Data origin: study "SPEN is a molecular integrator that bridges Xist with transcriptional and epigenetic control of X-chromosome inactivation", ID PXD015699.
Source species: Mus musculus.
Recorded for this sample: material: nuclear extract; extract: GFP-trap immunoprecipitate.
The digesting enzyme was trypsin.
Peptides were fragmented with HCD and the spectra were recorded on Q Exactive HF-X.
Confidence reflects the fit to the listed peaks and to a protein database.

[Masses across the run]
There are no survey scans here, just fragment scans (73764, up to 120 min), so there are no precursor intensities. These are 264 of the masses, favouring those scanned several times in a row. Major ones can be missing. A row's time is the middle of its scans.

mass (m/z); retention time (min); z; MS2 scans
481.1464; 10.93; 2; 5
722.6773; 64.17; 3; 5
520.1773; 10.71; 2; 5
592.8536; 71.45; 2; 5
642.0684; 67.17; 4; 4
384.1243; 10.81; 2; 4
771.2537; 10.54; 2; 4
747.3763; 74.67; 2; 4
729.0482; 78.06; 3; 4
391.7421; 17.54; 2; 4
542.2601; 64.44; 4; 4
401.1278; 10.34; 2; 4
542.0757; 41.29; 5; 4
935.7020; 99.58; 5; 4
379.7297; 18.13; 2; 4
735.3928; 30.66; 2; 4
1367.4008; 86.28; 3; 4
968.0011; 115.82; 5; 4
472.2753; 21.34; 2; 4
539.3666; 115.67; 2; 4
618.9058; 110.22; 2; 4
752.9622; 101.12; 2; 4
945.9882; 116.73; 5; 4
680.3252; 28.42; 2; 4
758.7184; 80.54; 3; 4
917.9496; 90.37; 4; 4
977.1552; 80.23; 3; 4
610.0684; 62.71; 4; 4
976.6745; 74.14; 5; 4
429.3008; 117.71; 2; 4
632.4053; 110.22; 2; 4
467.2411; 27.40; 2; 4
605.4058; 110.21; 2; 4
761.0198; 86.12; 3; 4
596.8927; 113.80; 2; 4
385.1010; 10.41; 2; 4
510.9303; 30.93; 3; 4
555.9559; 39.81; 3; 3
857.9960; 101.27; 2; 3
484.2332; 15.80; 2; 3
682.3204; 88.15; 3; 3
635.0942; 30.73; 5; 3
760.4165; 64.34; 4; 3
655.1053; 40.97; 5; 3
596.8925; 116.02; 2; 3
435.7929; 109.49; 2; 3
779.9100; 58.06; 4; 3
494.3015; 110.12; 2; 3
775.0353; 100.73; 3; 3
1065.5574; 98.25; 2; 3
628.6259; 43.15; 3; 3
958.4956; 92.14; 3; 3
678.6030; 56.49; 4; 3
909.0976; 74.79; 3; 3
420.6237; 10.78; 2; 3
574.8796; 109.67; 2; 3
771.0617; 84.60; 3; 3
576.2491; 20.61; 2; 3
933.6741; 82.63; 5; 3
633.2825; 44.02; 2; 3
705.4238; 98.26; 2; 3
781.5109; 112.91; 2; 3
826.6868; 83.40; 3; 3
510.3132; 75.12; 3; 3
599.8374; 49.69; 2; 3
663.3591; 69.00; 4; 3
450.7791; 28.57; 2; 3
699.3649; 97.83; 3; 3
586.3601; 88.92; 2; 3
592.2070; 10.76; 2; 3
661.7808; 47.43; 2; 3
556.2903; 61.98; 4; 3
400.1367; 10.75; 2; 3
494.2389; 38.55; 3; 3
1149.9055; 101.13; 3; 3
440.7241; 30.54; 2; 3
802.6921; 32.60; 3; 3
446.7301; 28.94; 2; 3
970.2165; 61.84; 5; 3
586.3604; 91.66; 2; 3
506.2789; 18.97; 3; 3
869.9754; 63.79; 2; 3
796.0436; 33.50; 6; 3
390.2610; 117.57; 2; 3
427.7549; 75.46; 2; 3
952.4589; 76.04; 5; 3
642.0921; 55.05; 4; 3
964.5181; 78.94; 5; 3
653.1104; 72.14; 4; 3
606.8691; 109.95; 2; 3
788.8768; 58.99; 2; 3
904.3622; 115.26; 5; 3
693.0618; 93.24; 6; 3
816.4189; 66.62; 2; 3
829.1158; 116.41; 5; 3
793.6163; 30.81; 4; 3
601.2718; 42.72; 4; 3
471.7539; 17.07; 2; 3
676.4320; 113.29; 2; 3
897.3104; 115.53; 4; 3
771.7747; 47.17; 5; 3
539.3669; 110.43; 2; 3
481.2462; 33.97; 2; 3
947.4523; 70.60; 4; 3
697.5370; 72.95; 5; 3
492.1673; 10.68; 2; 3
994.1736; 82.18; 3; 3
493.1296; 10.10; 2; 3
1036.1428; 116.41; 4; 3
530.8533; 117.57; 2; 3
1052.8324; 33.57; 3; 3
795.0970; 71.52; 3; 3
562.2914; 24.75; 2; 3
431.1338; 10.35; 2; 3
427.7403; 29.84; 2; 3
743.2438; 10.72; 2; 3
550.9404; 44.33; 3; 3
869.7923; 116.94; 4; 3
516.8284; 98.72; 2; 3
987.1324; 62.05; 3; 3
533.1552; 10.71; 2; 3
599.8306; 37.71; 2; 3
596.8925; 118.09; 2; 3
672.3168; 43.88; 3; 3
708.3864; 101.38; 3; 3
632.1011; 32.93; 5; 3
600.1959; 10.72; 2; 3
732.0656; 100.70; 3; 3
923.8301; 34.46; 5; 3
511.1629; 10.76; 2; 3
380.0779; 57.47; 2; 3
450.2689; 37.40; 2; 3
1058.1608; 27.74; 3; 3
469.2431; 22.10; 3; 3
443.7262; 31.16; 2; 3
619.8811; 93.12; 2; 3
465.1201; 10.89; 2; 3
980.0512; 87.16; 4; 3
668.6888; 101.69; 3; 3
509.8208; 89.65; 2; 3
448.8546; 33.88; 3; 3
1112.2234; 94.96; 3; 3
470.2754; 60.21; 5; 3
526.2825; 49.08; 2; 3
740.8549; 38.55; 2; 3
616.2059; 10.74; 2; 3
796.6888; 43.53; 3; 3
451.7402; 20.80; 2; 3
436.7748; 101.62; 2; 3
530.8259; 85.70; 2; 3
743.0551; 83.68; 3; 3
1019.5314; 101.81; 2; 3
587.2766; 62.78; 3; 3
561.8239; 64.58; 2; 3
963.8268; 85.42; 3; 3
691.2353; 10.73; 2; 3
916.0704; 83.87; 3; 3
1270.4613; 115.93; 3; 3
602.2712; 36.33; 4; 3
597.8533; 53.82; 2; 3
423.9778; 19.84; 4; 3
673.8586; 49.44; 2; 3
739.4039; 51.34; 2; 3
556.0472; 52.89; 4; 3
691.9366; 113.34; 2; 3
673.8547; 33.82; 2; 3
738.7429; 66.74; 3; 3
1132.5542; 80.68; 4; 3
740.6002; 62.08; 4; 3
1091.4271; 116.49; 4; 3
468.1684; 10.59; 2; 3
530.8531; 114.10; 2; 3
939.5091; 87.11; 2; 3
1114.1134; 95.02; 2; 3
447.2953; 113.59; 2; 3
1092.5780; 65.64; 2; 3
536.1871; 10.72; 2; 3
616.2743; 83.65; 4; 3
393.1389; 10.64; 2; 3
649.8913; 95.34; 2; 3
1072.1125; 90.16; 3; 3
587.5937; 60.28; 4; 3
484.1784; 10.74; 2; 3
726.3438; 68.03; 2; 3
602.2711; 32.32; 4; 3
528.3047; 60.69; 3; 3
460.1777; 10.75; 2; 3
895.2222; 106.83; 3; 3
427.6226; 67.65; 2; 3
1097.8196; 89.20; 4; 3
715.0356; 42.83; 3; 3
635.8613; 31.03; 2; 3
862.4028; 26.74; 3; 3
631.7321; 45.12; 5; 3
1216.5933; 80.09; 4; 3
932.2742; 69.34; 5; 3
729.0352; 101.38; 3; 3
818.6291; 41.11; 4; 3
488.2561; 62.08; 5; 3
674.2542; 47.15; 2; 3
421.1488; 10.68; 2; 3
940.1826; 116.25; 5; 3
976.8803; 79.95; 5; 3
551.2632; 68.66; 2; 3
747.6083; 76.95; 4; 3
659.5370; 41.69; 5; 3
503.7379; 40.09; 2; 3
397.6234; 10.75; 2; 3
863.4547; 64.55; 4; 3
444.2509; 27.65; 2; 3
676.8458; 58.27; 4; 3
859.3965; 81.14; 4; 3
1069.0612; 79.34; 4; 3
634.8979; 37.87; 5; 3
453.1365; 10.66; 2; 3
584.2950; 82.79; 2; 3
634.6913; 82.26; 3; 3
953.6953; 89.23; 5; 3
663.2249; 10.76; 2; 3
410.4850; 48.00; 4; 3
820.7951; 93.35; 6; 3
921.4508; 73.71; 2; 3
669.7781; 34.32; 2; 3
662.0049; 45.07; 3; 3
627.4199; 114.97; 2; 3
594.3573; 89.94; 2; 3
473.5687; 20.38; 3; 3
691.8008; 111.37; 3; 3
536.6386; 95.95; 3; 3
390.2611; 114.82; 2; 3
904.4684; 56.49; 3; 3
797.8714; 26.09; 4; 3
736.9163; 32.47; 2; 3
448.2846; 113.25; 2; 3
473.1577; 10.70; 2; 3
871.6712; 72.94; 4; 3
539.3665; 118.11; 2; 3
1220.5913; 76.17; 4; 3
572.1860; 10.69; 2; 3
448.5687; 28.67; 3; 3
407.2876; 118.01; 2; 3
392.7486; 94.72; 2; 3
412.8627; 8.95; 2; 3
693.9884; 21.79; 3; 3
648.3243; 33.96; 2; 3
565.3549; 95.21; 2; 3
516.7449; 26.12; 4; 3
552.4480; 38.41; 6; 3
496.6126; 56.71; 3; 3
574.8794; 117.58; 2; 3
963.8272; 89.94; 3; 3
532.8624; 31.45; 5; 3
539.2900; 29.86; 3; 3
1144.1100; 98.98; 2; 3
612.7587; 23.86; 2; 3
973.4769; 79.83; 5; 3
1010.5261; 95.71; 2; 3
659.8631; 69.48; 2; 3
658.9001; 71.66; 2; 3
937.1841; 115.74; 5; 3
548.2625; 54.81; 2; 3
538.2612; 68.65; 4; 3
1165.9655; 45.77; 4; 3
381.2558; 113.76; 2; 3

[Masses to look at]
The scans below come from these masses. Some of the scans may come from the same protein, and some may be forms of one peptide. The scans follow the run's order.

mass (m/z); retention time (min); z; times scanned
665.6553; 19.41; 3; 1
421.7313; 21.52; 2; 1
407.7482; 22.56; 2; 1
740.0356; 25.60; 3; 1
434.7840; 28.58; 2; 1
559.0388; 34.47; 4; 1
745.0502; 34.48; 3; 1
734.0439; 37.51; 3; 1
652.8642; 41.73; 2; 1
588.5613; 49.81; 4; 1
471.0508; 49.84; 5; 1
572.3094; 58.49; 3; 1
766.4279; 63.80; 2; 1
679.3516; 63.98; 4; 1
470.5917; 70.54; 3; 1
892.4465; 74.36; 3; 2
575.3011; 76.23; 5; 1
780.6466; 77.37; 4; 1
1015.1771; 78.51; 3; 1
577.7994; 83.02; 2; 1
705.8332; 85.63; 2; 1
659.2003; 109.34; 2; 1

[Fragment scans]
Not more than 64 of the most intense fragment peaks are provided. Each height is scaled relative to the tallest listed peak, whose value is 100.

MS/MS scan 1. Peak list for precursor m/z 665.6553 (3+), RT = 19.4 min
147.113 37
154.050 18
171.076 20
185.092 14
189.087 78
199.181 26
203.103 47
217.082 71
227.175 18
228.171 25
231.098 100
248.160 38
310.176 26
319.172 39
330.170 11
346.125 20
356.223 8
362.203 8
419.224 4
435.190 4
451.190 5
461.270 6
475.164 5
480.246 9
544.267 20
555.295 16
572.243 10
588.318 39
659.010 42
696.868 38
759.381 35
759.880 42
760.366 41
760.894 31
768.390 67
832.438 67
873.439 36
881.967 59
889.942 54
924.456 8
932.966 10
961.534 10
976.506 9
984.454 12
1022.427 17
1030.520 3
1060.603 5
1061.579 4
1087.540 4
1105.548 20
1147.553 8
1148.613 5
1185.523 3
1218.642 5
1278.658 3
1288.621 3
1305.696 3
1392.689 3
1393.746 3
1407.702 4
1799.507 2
Ion assignments: y1 (147.113) | a2 (189.087) | b2 (217.082) | y2-H2O (228.171) | b3 (346.125) | y4 (461.270) | b4 (475.164) | y13^2+ (696.868) | y14^2+ (760.894) | y16^2+ (889.942) | y8 (961.534) | y9 (1060.603) | y12 (1305.696)
Proposed peptide: SEEEQSSASVKKDETNVK
Reliability: near certain, 99%
Not ruled out: none close
Source protein: Heterogeneous nuclear ribonucleoproteins C1/C2 (Hnrnpc, Q9Z204)
Probable second peptide in the scan: SPYSHPHTDYK (2+), giving b2 (185.092) | y2 (310.176) | b4 (435.190) | b5 (572.243) | y6 (760.366) | y8 (984.454) | b9 (1022.427)

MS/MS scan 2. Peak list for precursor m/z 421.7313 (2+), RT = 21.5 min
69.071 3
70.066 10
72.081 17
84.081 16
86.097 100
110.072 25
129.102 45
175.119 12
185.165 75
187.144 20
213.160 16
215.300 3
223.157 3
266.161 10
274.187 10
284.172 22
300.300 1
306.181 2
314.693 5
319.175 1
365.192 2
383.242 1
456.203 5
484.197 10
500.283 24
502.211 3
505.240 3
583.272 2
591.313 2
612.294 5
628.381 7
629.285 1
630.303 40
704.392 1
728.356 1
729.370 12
Ion assignments: immonium V (72.081) | immonium K-NH3 (84.081) | immonium L/I (86.097) | immonium H (110.072) | y1-H2O (129.102) | a2 (185.165) | b2 (213.160) | y2-H2O (266.161) | y2 (284.172) | y7^2+ (365.192) | y3 (383.242) | y6-H2O (612.294) | y6 (630.303) | y7 (729.370)
Proposed peptide: IVGCSVHK
Reliability: very likely, 95%
Not ruled out: none close
Source protein: Heterogeneous nuclear ribonucleoproteins C1/C2 (Hnrnpc, Q9Z204) (or a close relative)

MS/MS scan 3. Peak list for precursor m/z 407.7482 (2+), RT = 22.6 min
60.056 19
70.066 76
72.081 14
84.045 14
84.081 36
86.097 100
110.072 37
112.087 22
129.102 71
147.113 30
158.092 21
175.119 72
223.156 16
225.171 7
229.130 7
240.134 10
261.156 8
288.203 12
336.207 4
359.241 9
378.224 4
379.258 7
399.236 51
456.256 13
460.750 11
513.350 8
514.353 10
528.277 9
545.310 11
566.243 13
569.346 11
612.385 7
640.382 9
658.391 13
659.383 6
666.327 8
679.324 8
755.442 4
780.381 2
Ion assignments: immonium E-H2O (84.045) | immonium L/I (86.097) | immonium R-NH3 (112.087) | y1-NH3 (158.092) | y1 (175.119) | y2-NH3 (229.130) | y3 (359.241) | precursor-NH3^2+ (399.236) | b4 (456.256) | y5-NH3 (528.277) | y5 (545.310) | b5 (569.346) | a6 (612.385) | b6 (640.382) | y6 (658.391)
Proposed peptide: RIGELAR
Reliability: very likely, 85%
Not ruled out: none of these - long shot, 15%
Source protein: Cap-specific mRNA (nucleoside-2'-O-)-methyltransferase 1 (Cmtr1, Q9DBC3)

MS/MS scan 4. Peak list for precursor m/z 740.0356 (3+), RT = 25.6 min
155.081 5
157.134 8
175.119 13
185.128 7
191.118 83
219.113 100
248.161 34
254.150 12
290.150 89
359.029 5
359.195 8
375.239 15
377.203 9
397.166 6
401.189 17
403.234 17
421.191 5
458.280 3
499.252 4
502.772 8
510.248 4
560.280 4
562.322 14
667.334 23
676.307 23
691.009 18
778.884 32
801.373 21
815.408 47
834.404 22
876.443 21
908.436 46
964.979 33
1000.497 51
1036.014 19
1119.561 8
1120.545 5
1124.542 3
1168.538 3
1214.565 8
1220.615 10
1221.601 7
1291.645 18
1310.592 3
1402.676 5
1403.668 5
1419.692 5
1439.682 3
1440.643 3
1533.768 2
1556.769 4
Ion assignments: AL-CO internal (157.134) | AL internal (185.128) | a2 (191.118) | b2 (219.113) | y2 (248.161) | b3 (290.150) | y3-H2O (359.195) | a4 (375.239) | y3 (377.203) | MQH internal (397.166) | b4 (403.234) | y9^2+ (502.772) | LMQH internal (510.248) | y10^2+ (560.280) | y5 (562.322) | y18^3+ (667.334) | y19^3+ (691.009) | y14^2+ (778.884) | y15-NH3^2+ (834.404) | y8 (876.443) | y16^2+ (908.436) | y17^2+ (964.979) | y18^2+ (1000.497) | y19^2+ (1036.014) | y10 (1119.561) | b11 (1214.565) | y11 (1220.615) | y12 (1291.645) | y13-NH3 (1402.676) | y13-NH3 iso1 (1403.668) | b13-H2O (1439.682) | y14 (1556.769)
Proposed peptide: FAALMQHQATDKDQAGKETK
Reliability: near certain, 99%
Not ruled out: none close
Source protein: Lariat debranching enzyme (Dbr1, Q923B1)

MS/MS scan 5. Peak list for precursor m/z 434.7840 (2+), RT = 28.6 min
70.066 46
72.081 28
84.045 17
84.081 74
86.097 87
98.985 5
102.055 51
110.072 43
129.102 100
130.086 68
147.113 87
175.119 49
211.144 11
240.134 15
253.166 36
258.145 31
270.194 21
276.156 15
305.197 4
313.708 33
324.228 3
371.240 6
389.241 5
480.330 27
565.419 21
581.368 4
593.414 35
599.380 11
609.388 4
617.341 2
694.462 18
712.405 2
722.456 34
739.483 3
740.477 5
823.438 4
Ion assignments: immonium P (70.066) | immonium E-H2O (84.045) | immonium K-NH3 (84.081) | immonium L/I (86.097) | immonium E (102.055) | y1-H2O (129.102) | y1-NH3 (130.086) | y1 (147.113) | PL internal (211.144) | b2-NH3 (253.166) | y2-H2O (258.145) | b2 (270.194) | y2 (276.156) | PLL internal (324.228) | y3 (389.241) | b4 (480.330) | a5 (565.419) | y5-H2O (581.368) | b5 (593.414) | y5 (599.380) | a6 (694.462) | b6 (722.456)
Proposed peptide: LRPLLEK
Reliability: near certain, 98%
Not ruled out: none close
Source protein: POU domain, class 5, transcription factor 1 (Pou5f1, P20263)

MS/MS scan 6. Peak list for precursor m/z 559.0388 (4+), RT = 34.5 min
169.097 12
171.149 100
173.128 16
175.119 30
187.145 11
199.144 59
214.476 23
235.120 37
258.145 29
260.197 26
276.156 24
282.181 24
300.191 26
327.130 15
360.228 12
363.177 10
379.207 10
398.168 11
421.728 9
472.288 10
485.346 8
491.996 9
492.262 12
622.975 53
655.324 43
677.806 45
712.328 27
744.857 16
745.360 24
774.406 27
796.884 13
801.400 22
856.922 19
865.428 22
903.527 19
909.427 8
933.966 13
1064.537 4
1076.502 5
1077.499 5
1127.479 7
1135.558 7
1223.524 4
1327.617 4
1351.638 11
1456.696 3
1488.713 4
Ion assignments: AP internal (169.097) | a2 (171.149) | b2 (199.144) | PH internal (235.120) | y2-H2O (258.145) | y2 (276.156) | PHQ internal (363.177) | HQL internal (379.207) | y15^3+ (622.975) | y16^3+ (655.324) | y12^2+ (744.857) | y12^2+ iso1 (745.360) | y13^2+ (801.400) | y14-NH3^2+ (856.922) | y14^2+ (865.428) | y15^2+ (933.966) | y8 (1064.537) | y11 (1351.638) | y12 (1488.713)
Proposed peptide: VVAPHQLHSEANERLFEEK
Reliability: near certain, 99%
Not ruled out: none close
Source protein: Mitochondrial import inner membrane translocase subunit Tim29 (Timm29, Q8BGX2)

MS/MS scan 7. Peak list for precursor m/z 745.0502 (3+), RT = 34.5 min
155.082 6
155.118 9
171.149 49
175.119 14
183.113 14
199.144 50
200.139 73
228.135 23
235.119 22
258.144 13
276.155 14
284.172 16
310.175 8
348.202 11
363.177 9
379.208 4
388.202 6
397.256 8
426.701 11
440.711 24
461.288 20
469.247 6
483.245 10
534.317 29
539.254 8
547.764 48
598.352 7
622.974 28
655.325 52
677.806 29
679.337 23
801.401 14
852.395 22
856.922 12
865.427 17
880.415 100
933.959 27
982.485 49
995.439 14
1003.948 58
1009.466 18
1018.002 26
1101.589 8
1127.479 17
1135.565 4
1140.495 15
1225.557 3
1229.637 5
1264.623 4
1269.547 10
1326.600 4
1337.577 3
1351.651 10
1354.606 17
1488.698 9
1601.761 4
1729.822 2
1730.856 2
The same neutral mass as scan 6, in a different charge state and at about the same time. The peaks in common include that scan's b2, y2, y11, y12, y13^2+, y14^2+, y15^2+ and y16^3+.
Ion assignments: a2 (171.149) | b2 (199.144) | y2-H2O (258.144) | y2 (276.155) | PHQ internal (363.177) | HQL internal (379.208) | y16^3+ (655.325) | y13^2+ (801.401) | y14-NH3^2+ (856.922) | y14^2+ (865.427) | y15^2+ (933.959) | y16^2+ (982.485) | y17^2+ (1018.002) | y9 (1135.565) | y10 (1264.623) | y11 (1351.651) | y12 (1488.698)
Proposed peptide: VVAPHQLHSEANERLFEEK
Reliability: near certain, 99%
Not ruled out: none close
Source protein: Mitochondrial import inner membrane translocase subunit Tim29 (Timm29, Q8BGX2)
Probable second peptide in the scan: NLSEDRHLEMEPANSSNYK (3+), giving b2 (228.135) | y2 (310.175) | b7 (852.395) | y8 (880.415) | y10 (1140.495) | b10 (1225.557) | y11 (1269.547) | b11 (1354.606)

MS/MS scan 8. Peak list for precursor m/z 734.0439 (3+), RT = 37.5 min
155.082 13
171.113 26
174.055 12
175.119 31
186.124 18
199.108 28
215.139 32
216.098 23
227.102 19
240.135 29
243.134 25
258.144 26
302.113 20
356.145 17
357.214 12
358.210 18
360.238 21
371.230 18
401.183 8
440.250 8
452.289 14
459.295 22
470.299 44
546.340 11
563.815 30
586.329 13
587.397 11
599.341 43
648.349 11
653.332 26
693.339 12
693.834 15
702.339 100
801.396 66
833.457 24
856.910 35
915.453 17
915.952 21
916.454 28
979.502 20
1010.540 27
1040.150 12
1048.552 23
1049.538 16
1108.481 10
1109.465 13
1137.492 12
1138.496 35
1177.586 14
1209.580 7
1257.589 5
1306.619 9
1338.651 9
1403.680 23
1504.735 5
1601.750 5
Ion assignments: PT-CO internal (171.113) | PT internal (199.108) | a2 (215.139) | SQ internal (216.098) | EP internal (227.102) | b2 (243.134) | y2-NH3 (258.144) | PEE internal (356.145) | EKV internal (357.214) | b3 (371.230) | b4-H2O (452.289) | y4 (459.295) | b4 (470.299) | y5 (587.397) | b5 (599.341) | y17^3+ (653.332) | y12-H2O^2+ (693.339) | y12-NH3^2+ (693.834) | y12^2+ (702.339) | y14^2+ (801.396) | y7 (833.457) | y15-H2O^2+ (856.910) | y16^2+ (915.453) | y16^2+ iso1 (915.952) | y16^2+ iso2 (916.454) | y17^2+ (979.502) | y9 (1048.552) | y10 (1177.586) | y11 (1306.619) | y12 (1403.680) | y13 (1504.735)
Proposed peptide: LEKVEPTPEESQDMKALQK
Reliability: near certain, 99%
Not ruled out: none close
Source protein: POU domain, class 5, transcription factor 1 (Pou5f1, P20263)

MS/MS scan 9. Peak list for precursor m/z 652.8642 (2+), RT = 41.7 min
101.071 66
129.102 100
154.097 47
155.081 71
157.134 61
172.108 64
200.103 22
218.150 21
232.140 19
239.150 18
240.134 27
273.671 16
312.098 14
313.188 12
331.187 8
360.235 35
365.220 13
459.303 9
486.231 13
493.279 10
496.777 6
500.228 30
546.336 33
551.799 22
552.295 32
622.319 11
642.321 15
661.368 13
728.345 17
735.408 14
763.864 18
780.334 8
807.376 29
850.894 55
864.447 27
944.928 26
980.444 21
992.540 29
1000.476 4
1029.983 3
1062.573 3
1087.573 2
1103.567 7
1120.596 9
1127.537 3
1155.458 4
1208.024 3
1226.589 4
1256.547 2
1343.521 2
Ion assignments: immonium Q (101.071) | y1-H2O (129.102) | a2 (157.134) | y2 (218.150) | b3 (313.188) | y3 (365.220) | y4 (493.279) | y8^2+ (496.777) | y9-H2O^2+ (551.799) | y9-NH3^2+ (552.295) | y5 (622.319) | y6 (735.408) | y7 (864.447) | y8 (992.540) | b9 (1087.573) | y9-NH3 (1103.567) | y9 (1120.596)
Proposed peptide: ALQKELEQFAK
Reliability: near certain, 99%
Not ruled out: none close
Source protein: POU domain, class 5, transcription factor 1 (Pou5f1, P20263)

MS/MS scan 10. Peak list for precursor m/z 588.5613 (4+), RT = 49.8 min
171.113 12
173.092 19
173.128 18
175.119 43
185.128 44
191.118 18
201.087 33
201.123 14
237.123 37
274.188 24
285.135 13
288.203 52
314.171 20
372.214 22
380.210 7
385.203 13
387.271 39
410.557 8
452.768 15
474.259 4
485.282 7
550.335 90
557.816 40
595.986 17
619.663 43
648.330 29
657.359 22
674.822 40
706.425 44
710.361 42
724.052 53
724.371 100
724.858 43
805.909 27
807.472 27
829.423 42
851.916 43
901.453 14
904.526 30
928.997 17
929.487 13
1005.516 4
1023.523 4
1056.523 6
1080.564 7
Ion assignments: a2 (173.128) | y1 (175.119) | b2 (201.123) | y2 (274.188) | HF internal (285.135) | y3 (387.271) | y8^2+ (452.768) | y4 (550.335) | b11^2+ (674.822) | y6 (706.425) | y7 (807.472) | b15^2+ (851.916) | b16^2+ (901.453) | y8 (904.526)
Proposed peptide: LSYTGRDDRHFVPTGVYIVR
Reliability: near certain, 99%
Not ruled out: none close
Source protein: Cap-specific mRNA (nucleoside-2'-O-)-methyltransferase 1 (Cmtr1, Q9DBC3)

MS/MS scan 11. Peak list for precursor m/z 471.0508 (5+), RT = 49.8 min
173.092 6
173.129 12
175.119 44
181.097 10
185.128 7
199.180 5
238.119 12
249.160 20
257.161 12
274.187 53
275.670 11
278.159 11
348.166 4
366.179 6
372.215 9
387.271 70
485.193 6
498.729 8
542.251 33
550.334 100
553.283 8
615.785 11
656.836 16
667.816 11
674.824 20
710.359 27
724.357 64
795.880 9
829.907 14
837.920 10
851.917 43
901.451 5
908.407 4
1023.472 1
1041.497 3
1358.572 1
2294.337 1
Same neutral mass as scan 10, at another charge and at about the same time. The peaks in common include scan 10's b11^2+, b15^2+, b16^2+, y1, y2, y3 and y4.
Ion assignments: a2 (173.129) | y1 (175.119) | y2-NH3 (257.161) | y2 (274.187) | y4^2+ (275.670) | y3 (387.271) | y4 (550.334) | b11^2+ (674.824) | b12^2+ (724.357) | b15^2+ (851.917) | b16^2+ (901.451) | b8 (908.407)
Proposed peptide: LSYTGRDDRHFVPTGVYIVR
Reliability: very likely, 90%
Not ruled out: none close
Source protein: Cap-specific mRNA (nucleoside-2'-O-)-methyltransferase 1 (Cmtr1, Q9DBC3)

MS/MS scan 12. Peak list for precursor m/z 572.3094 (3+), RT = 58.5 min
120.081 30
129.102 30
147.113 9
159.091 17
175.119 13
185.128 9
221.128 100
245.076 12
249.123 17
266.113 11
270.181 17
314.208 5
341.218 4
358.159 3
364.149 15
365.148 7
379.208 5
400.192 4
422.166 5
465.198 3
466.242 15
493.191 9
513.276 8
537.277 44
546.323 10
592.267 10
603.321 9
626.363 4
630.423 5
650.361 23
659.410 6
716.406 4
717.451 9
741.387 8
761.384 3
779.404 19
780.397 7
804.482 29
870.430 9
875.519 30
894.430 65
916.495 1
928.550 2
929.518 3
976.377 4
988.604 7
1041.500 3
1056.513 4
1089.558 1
Ion assignments: y1-H2O (129.102) | y1 (147.113) | immonium W (159.091) | b3 (400.192) | b4 (513.276) | y5 (546.323) | b5 (626.363) | y6 (659.410) | b6 (741.387) | b7 (870.430) | b8 (1056.513) | y9 (1089.558)
Proposed peptide: RQDLIDEWIAKEAK
Reliability: very likely, 90%
Not ruled out: none close
Source protein: Histone acetyltransferase KAT7 (Kat7, Q5SVQ0)
Probable second peptide in the scan: TFDEIASGFR (2+), giving y1 (175.119) | b2 (249.123) | b3 (364.149) | y3 (379.208) | y4 (466.242) | b4 (493.191) | y5 (537.277) | y6 (650.361) | y7 (779.404) | y8 (894.430) | y9 (1041.500)

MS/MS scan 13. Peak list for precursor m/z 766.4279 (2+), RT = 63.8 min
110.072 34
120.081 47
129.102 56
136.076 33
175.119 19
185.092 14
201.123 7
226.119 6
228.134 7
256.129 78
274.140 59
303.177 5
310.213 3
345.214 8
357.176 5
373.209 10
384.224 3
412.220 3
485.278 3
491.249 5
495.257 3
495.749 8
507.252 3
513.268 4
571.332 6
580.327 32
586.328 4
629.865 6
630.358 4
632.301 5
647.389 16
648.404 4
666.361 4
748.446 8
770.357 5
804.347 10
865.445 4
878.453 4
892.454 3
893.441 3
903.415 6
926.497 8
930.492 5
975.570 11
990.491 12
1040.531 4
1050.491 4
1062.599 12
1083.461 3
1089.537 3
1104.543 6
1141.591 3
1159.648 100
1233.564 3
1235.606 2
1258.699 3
Ion assignments: immonium Y (136.076) | y1 (175.119) | PS internal (185.092) | GGL internal (228.134) | b3-H2O (256.129) | b3 (274.140) | a4 (345.214) | b4 (373.209) | PSGGL internal (412.220) | PSGGLT internal (513.268) | y11-H2O^2+ (571.332) | y11^2+ (580.327) | y12^2+ (629.865) | y5-NH3 (630.358) | y5 (647.389) | y6 (748.446) | y9 (975.570) | y10 (1062.599) | y11 (1159.648)
Proposed peptide: SSVVPSGGLTPVYIR
Reliability: near certain, 99%
Not ruled out: none close
Source protein: Origin recognition complex subunit 1 (Orc1, Q9Z1N2)

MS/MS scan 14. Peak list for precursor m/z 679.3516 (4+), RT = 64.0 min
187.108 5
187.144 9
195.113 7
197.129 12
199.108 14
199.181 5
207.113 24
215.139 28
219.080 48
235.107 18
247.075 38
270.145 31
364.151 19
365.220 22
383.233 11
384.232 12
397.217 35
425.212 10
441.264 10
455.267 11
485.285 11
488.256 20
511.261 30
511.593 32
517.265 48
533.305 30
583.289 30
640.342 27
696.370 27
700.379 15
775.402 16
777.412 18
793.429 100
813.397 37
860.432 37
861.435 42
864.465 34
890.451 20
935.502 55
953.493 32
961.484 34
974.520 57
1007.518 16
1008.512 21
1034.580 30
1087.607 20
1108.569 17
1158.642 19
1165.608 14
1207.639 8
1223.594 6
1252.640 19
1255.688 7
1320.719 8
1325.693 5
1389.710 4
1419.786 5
Ion assignments: SM internal (219.080) | y3 (365.220) | y7^2+ (397.217) | b9^2+ (455.267) | b14^3+ (488.256) | b10-NH3^2+ (511.261) | b15^3+ (517.265) | y5 (583.289) | y6 (696.370) | b15^2+ (775.402) | y7 (793.429) | y8 (864.465) | b17^2+ (890.451) | y9 (935.502) | b19^2+ (961.484) | y19^2+ (1008.512) | y10 (1034.580) | y11 (1165.608) | y12 (1252.640) | b13 (1325.693) | y13 (1389.710)
Proposed peptide: KGAGKEQPLEMGVHSMVAAPLSMFAK
Reliability: very likely, 90%
Not ruled out: none close
Source protein: Transcription initiation factor TFIID subunit 2 (Taf2, B9EJX5)

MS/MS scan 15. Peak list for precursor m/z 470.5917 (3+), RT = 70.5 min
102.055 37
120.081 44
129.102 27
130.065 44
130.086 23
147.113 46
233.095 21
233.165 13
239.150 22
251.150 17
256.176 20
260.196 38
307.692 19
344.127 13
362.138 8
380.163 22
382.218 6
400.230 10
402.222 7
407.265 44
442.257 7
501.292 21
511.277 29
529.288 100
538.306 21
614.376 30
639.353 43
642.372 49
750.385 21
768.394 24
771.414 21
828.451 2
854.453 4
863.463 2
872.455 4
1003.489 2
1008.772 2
Ion assignments: immonium E (102.055) | b2-NH3^2+ (120.081) | y1-H2O (129.102) | y1-NH3 (130.086) | y1 (147.113) | TM internal (233.095) | b2-NH3 (239.150) | b2 (256.176) | y2 (260.196) | ETM-H2O internal (344.127) | ETM internal (362.138) | TMF internal (380.163) | y3 (407.265) | b3 (442.257) | a4 (501.292) | b4-H2O (511.277) | b4 (529.288) | y4 (538.306) | a5 (614.376) | y5 (639.353) | b5 (642.372) | y6-H2O (750.385) | y6 (768.394) | b6 (771.414) | b7-H2O (854.453) | y7-H2O (863.463) | b7 (872.455)
Proposed peptide: VRWSLETMFLK
Reliability: near certain, 99%
Not ruled out: none close
Source protein: POU domain, class 5, transcription factor 1 (Pou5f1, P20263)

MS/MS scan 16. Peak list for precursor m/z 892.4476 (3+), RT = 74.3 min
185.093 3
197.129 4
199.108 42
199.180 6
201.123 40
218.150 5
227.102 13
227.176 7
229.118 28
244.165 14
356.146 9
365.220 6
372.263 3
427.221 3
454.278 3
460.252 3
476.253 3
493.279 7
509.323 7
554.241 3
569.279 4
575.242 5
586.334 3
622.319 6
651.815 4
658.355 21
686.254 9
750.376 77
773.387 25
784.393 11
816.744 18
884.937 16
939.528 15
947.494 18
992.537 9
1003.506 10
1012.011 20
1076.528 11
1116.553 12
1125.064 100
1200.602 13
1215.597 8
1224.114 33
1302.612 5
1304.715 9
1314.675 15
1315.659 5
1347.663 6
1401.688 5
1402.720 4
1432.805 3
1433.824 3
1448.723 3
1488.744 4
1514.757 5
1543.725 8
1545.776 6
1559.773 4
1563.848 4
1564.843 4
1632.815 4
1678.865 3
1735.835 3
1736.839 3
Against scan 9, this peptide measures about 1370.61 Da heavier. Shared peaks include scan 9's y2, y3, y4, y5 and y8.
Ion assignments: PT internal (199.108) | a2 (201.123) | y2 (218.150) | EP internal (227.102) | b2 (229.118) | PEE internal (356.146) | y3 (365.220) | b4 (427.221) | y4-NH3 (476.253) | y4 (493.279) | y5 (622.319) | y16^2+ (947.494) | y8 (992.537) | y17-NH3^2+ (1003.506) | y17^2+ (1012.011) | y18^2+ (1076.528) | y19-NH3^2+ (1116.553) | y19^2+ (1125.064) | y21-NH3^2+ (1215.597) | y21^2+ (1224.114) | y11 (1304.715) | y12 (1432.805) | y13 (1563.848) | y13 iso1 (1564.843) | y14 (1678.865)
Proposed peptide: VEPTPEESQDMKALQKELEQFAK
Reliability: near certain, 99%
Not ruled out: none close
Source protein: POU domain, class 5, transcription factor 1 (Pou5f1, P20263)

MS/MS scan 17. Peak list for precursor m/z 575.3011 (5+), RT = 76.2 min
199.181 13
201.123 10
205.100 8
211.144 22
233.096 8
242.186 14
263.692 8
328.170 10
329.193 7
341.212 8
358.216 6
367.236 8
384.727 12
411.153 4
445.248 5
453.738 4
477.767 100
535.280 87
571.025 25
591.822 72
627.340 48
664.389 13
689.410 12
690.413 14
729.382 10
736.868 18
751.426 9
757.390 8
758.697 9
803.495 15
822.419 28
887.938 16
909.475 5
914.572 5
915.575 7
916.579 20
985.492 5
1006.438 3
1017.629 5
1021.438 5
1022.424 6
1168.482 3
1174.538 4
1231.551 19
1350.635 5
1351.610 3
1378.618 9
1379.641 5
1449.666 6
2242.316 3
Ion assignments: PI internal (211.144) | b2 (242.186) | y3 (329.193) | y6^2+ (341.212) | y7^2+ (384.727) | PIFS internal (445.248) | y8^2+ (477.767) | y9^2+ (535.280) | y10^2+ (591.822) | y11^2+ (627.340) | y6-NH3 (664.389) | y13^2+ (729.382) | b14^2+ (736.868) | y7-NH3 (751.426) | y21^3+ (758.697) | y15^2+ (822.419) | y16^2+ (887.938)
Proposed peptide: IKPIFSFAGHMGEGFALDWSPRVPGR
Reliability: near certain, 99%
Not ruled out: none close
Source protein: Glutamate-rich WD repeat-containing protein 1 (Grwd1, Q810D6)

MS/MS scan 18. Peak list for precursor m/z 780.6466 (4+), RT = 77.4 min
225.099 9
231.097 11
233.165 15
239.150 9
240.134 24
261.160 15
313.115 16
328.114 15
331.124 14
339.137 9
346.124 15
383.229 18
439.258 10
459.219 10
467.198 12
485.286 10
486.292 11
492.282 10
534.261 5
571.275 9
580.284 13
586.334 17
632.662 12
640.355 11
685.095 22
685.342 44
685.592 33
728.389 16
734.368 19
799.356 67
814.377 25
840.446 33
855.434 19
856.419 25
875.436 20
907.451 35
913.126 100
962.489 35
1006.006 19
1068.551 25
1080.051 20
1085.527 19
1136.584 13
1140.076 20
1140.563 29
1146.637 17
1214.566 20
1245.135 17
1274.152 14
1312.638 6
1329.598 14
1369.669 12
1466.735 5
Ion assignments: b3-H2O (313.115) | DPD internal (328.114) | b3 (331.124) | y4 (383.229) | b4 (459.219) | QSHN internal (467.198) | b15^3+ (571.275) | b13^2+ (734.368) | b7 (799.356) | y23^3+ (855.434) | b15^2+ (856.419) | b24^3+ (913.126) | y9 (962.489) | b18^2+ (1006.006) | y23-NH3^2+ (1274.152)
Proposed peptide: DSQKPQDPDKLSKEDVLSFIQSHNPLGP
Reliability: very likely, 90%
Not ruled out: none close
Source protein: Cap-specific mRNA (nucleoside-2'-O-)-methyltransferase 1 (Cmtr1, Q9DBC3)

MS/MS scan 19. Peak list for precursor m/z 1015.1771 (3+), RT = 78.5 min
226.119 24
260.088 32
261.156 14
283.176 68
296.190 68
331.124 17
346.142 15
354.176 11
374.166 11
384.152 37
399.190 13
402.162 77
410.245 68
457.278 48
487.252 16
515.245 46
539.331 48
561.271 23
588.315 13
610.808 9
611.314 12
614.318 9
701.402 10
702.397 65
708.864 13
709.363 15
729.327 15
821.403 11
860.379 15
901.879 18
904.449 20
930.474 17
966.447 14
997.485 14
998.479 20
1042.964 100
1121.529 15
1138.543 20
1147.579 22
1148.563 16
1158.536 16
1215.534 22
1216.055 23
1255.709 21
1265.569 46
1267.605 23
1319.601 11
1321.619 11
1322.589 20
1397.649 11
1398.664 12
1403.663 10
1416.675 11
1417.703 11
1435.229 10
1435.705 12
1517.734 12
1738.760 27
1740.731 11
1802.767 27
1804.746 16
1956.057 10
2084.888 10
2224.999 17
Ion assignments: y4^2+ (296.190) | y6^2+ (410.245) | b9-H2O^2+ (515.245) | b7 (821.403) | y11-NH3 (1397.649) | y11-NH3 iso1 (1398.664) | b24^2+ (1435.229) | b19 (2224.999)
Proposed peptide: QTYGNTREPLLENLTSEYDLDLFRR
Reliability: toss-up, 60%
Not ruled out: none of these - toss-up, 40%
Source protein: Histone acetyltransferase KAT7 (Kat7, Q5SVQ0), if the peptide is right

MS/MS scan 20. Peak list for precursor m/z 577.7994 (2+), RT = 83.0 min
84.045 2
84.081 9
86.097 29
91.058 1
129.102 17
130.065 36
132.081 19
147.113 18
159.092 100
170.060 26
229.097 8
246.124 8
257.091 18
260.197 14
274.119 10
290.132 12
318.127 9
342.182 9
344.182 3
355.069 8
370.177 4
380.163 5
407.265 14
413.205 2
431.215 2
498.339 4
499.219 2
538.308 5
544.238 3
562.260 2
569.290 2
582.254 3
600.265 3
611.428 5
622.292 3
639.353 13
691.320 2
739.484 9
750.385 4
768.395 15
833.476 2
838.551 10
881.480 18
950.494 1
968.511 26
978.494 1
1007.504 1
Against scan 15, this peptide measures about 255.17 Da lighter. The peaks in common include that scan's y1, y2, y3, y4, y5 and y6. Shifted by that mass: scan 15's b4 to 274.119 (b2 here).
Ion assignments: immonium E-H2O (84.045) | immonium K-NH3 (84.081) | immonium L/I (86.097) | y1-H2O (129.102) | y1 (147.113) | immonium W (159.092) | a2 (246.124) | y2 (260.197) | b2 (274.119) | LET internal (344.182) | TMF internal (380.163) | y3 (407.265) | SLET internal (431.215) | y4 (538.308) | precursor-NH3^2+ (569.290) | y5 (639.353) | y6-H2O (750.385) | y6 (768.395) | y7 (881.480) | y8-H2O (950.494) | y8 (968.511)
Proposed peptide: WSLETMFLK
Reliability: near certain, 99%
Not ruled out: none close
Source protein: POU domain, class 5, transcription factor 1 (Pou5f1, P20263)

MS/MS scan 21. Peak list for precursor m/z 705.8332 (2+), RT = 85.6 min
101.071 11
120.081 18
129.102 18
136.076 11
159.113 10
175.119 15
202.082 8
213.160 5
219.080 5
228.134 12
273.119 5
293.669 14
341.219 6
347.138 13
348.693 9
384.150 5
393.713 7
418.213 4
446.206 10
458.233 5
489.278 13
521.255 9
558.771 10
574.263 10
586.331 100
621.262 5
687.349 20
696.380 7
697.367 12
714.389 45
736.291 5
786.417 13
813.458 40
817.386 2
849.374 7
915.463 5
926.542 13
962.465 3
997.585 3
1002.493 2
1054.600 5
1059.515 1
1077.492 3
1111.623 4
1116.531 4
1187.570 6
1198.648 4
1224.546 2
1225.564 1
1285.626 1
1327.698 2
Ion assignments: immonium F (120.081) | a2 (159.113) | y1 (175.119) | y5 (621.262) | y6 (736.291) | y7 (849.374) | y8 (962.465) | y9 (1077.492) | y10 (1224.546)
Proposed peptide: SVFDILDGEEMR
Reliability: very likely, 90%
Not ruled out: none close
Source protein: Cap-specific mRNA (nucleoside-2'-O-)-methyltransferase 1 (Cmtr1, Q9DBC3)

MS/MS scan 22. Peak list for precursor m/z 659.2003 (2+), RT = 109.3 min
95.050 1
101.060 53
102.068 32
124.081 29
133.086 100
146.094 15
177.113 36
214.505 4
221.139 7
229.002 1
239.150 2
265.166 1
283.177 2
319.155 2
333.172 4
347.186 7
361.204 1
Ion assignments: no assignments
Proposed peptide: unknown

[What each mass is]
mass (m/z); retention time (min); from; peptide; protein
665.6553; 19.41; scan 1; SEEEQSSASVKKDETNVK; Hnrnpc
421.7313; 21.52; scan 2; IVGCSVHK; Hnrnpc (or a close relative)
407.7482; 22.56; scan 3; RIGELAR; Cmtr1
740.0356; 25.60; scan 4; FAALMQHQATDKDQAGKETK; Dbr1
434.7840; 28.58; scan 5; LRPLLEK; Pou5f1
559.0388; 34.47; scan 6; VVAPHQLHSEANERLFEEK; Timm29
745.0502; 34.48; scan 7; VVAPHQLHSEANERLFEEK; Timm29
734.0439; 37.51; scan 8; LEKVEPTPEESQDMKALQK; Pou5f1
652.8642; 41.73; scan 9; ALQKELEQFAK; Pou5f1
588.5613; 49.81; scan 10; LSYTGRDDRHFVPTGVYIVR; Cmtr1
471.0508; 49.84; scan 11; LSYTGRDDRHFVPTGVYIVR; Cmtr1
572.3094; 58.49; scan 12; RQDLIDEWIAKEAK; Kat7
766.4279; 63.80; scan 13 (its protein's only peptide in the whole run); SSVVPSGGLTPVYIR; Orc1 (rests on one peptide)
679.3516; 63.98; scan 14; KGAGKEQPLEMGVHSMVAAPLSMFAK; Taf2
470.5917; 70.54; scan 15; VRWSLETMFLK; Pou5f1
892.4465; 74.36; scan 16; VEPTPEESQDMKALQKELEQFAK; Pou5f1
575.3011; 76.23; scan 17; IKPIFSFAGHMGEGFALDWSPRVPGR; Grwd1
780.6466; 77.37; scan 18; DSQKPQDPDKLSKEDVLSFIQSHNPLGP; Cmtr1
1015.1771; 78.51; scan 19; QTYGNTREPLLENLTSEYDLDLFRR (uncertain); Kat7, if the peptide is right
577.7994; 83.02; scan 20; WSLETMFLK; Pou5f1
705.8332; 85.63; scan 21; SVFDILDGEEMR; Cmtr1
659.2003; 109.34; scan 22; unlabelled; -

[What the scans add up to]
- Scans 1 and 2: 2 peptides of Heterogeneous nuclear ribonucleoproteins C1/C2 (Hnrnpc, Q9Z204). These scans cover residues 43-50 and 241-258 of its 313 residues. 1 of the peptides could also come from a close relative.
- Scans 3, 10, 11, 18 and 21: 4 peptides of Cap-specific mRNA (nucleoside-2'-O-)-methyltransferase 1 (Cmtr1, Q9DBC3). These scans cover residues 18-24, 203-214, 732-751 and 810-837 of its 837 residues.
- Scans 5, 8, 9, 15, 16 and 20: 6 peptides of POU domain, class 5, transcription factor 1 (Pou5f1, P20263). These scans cover residues 119-144, 193-199 and 234-244 of its 352 residues.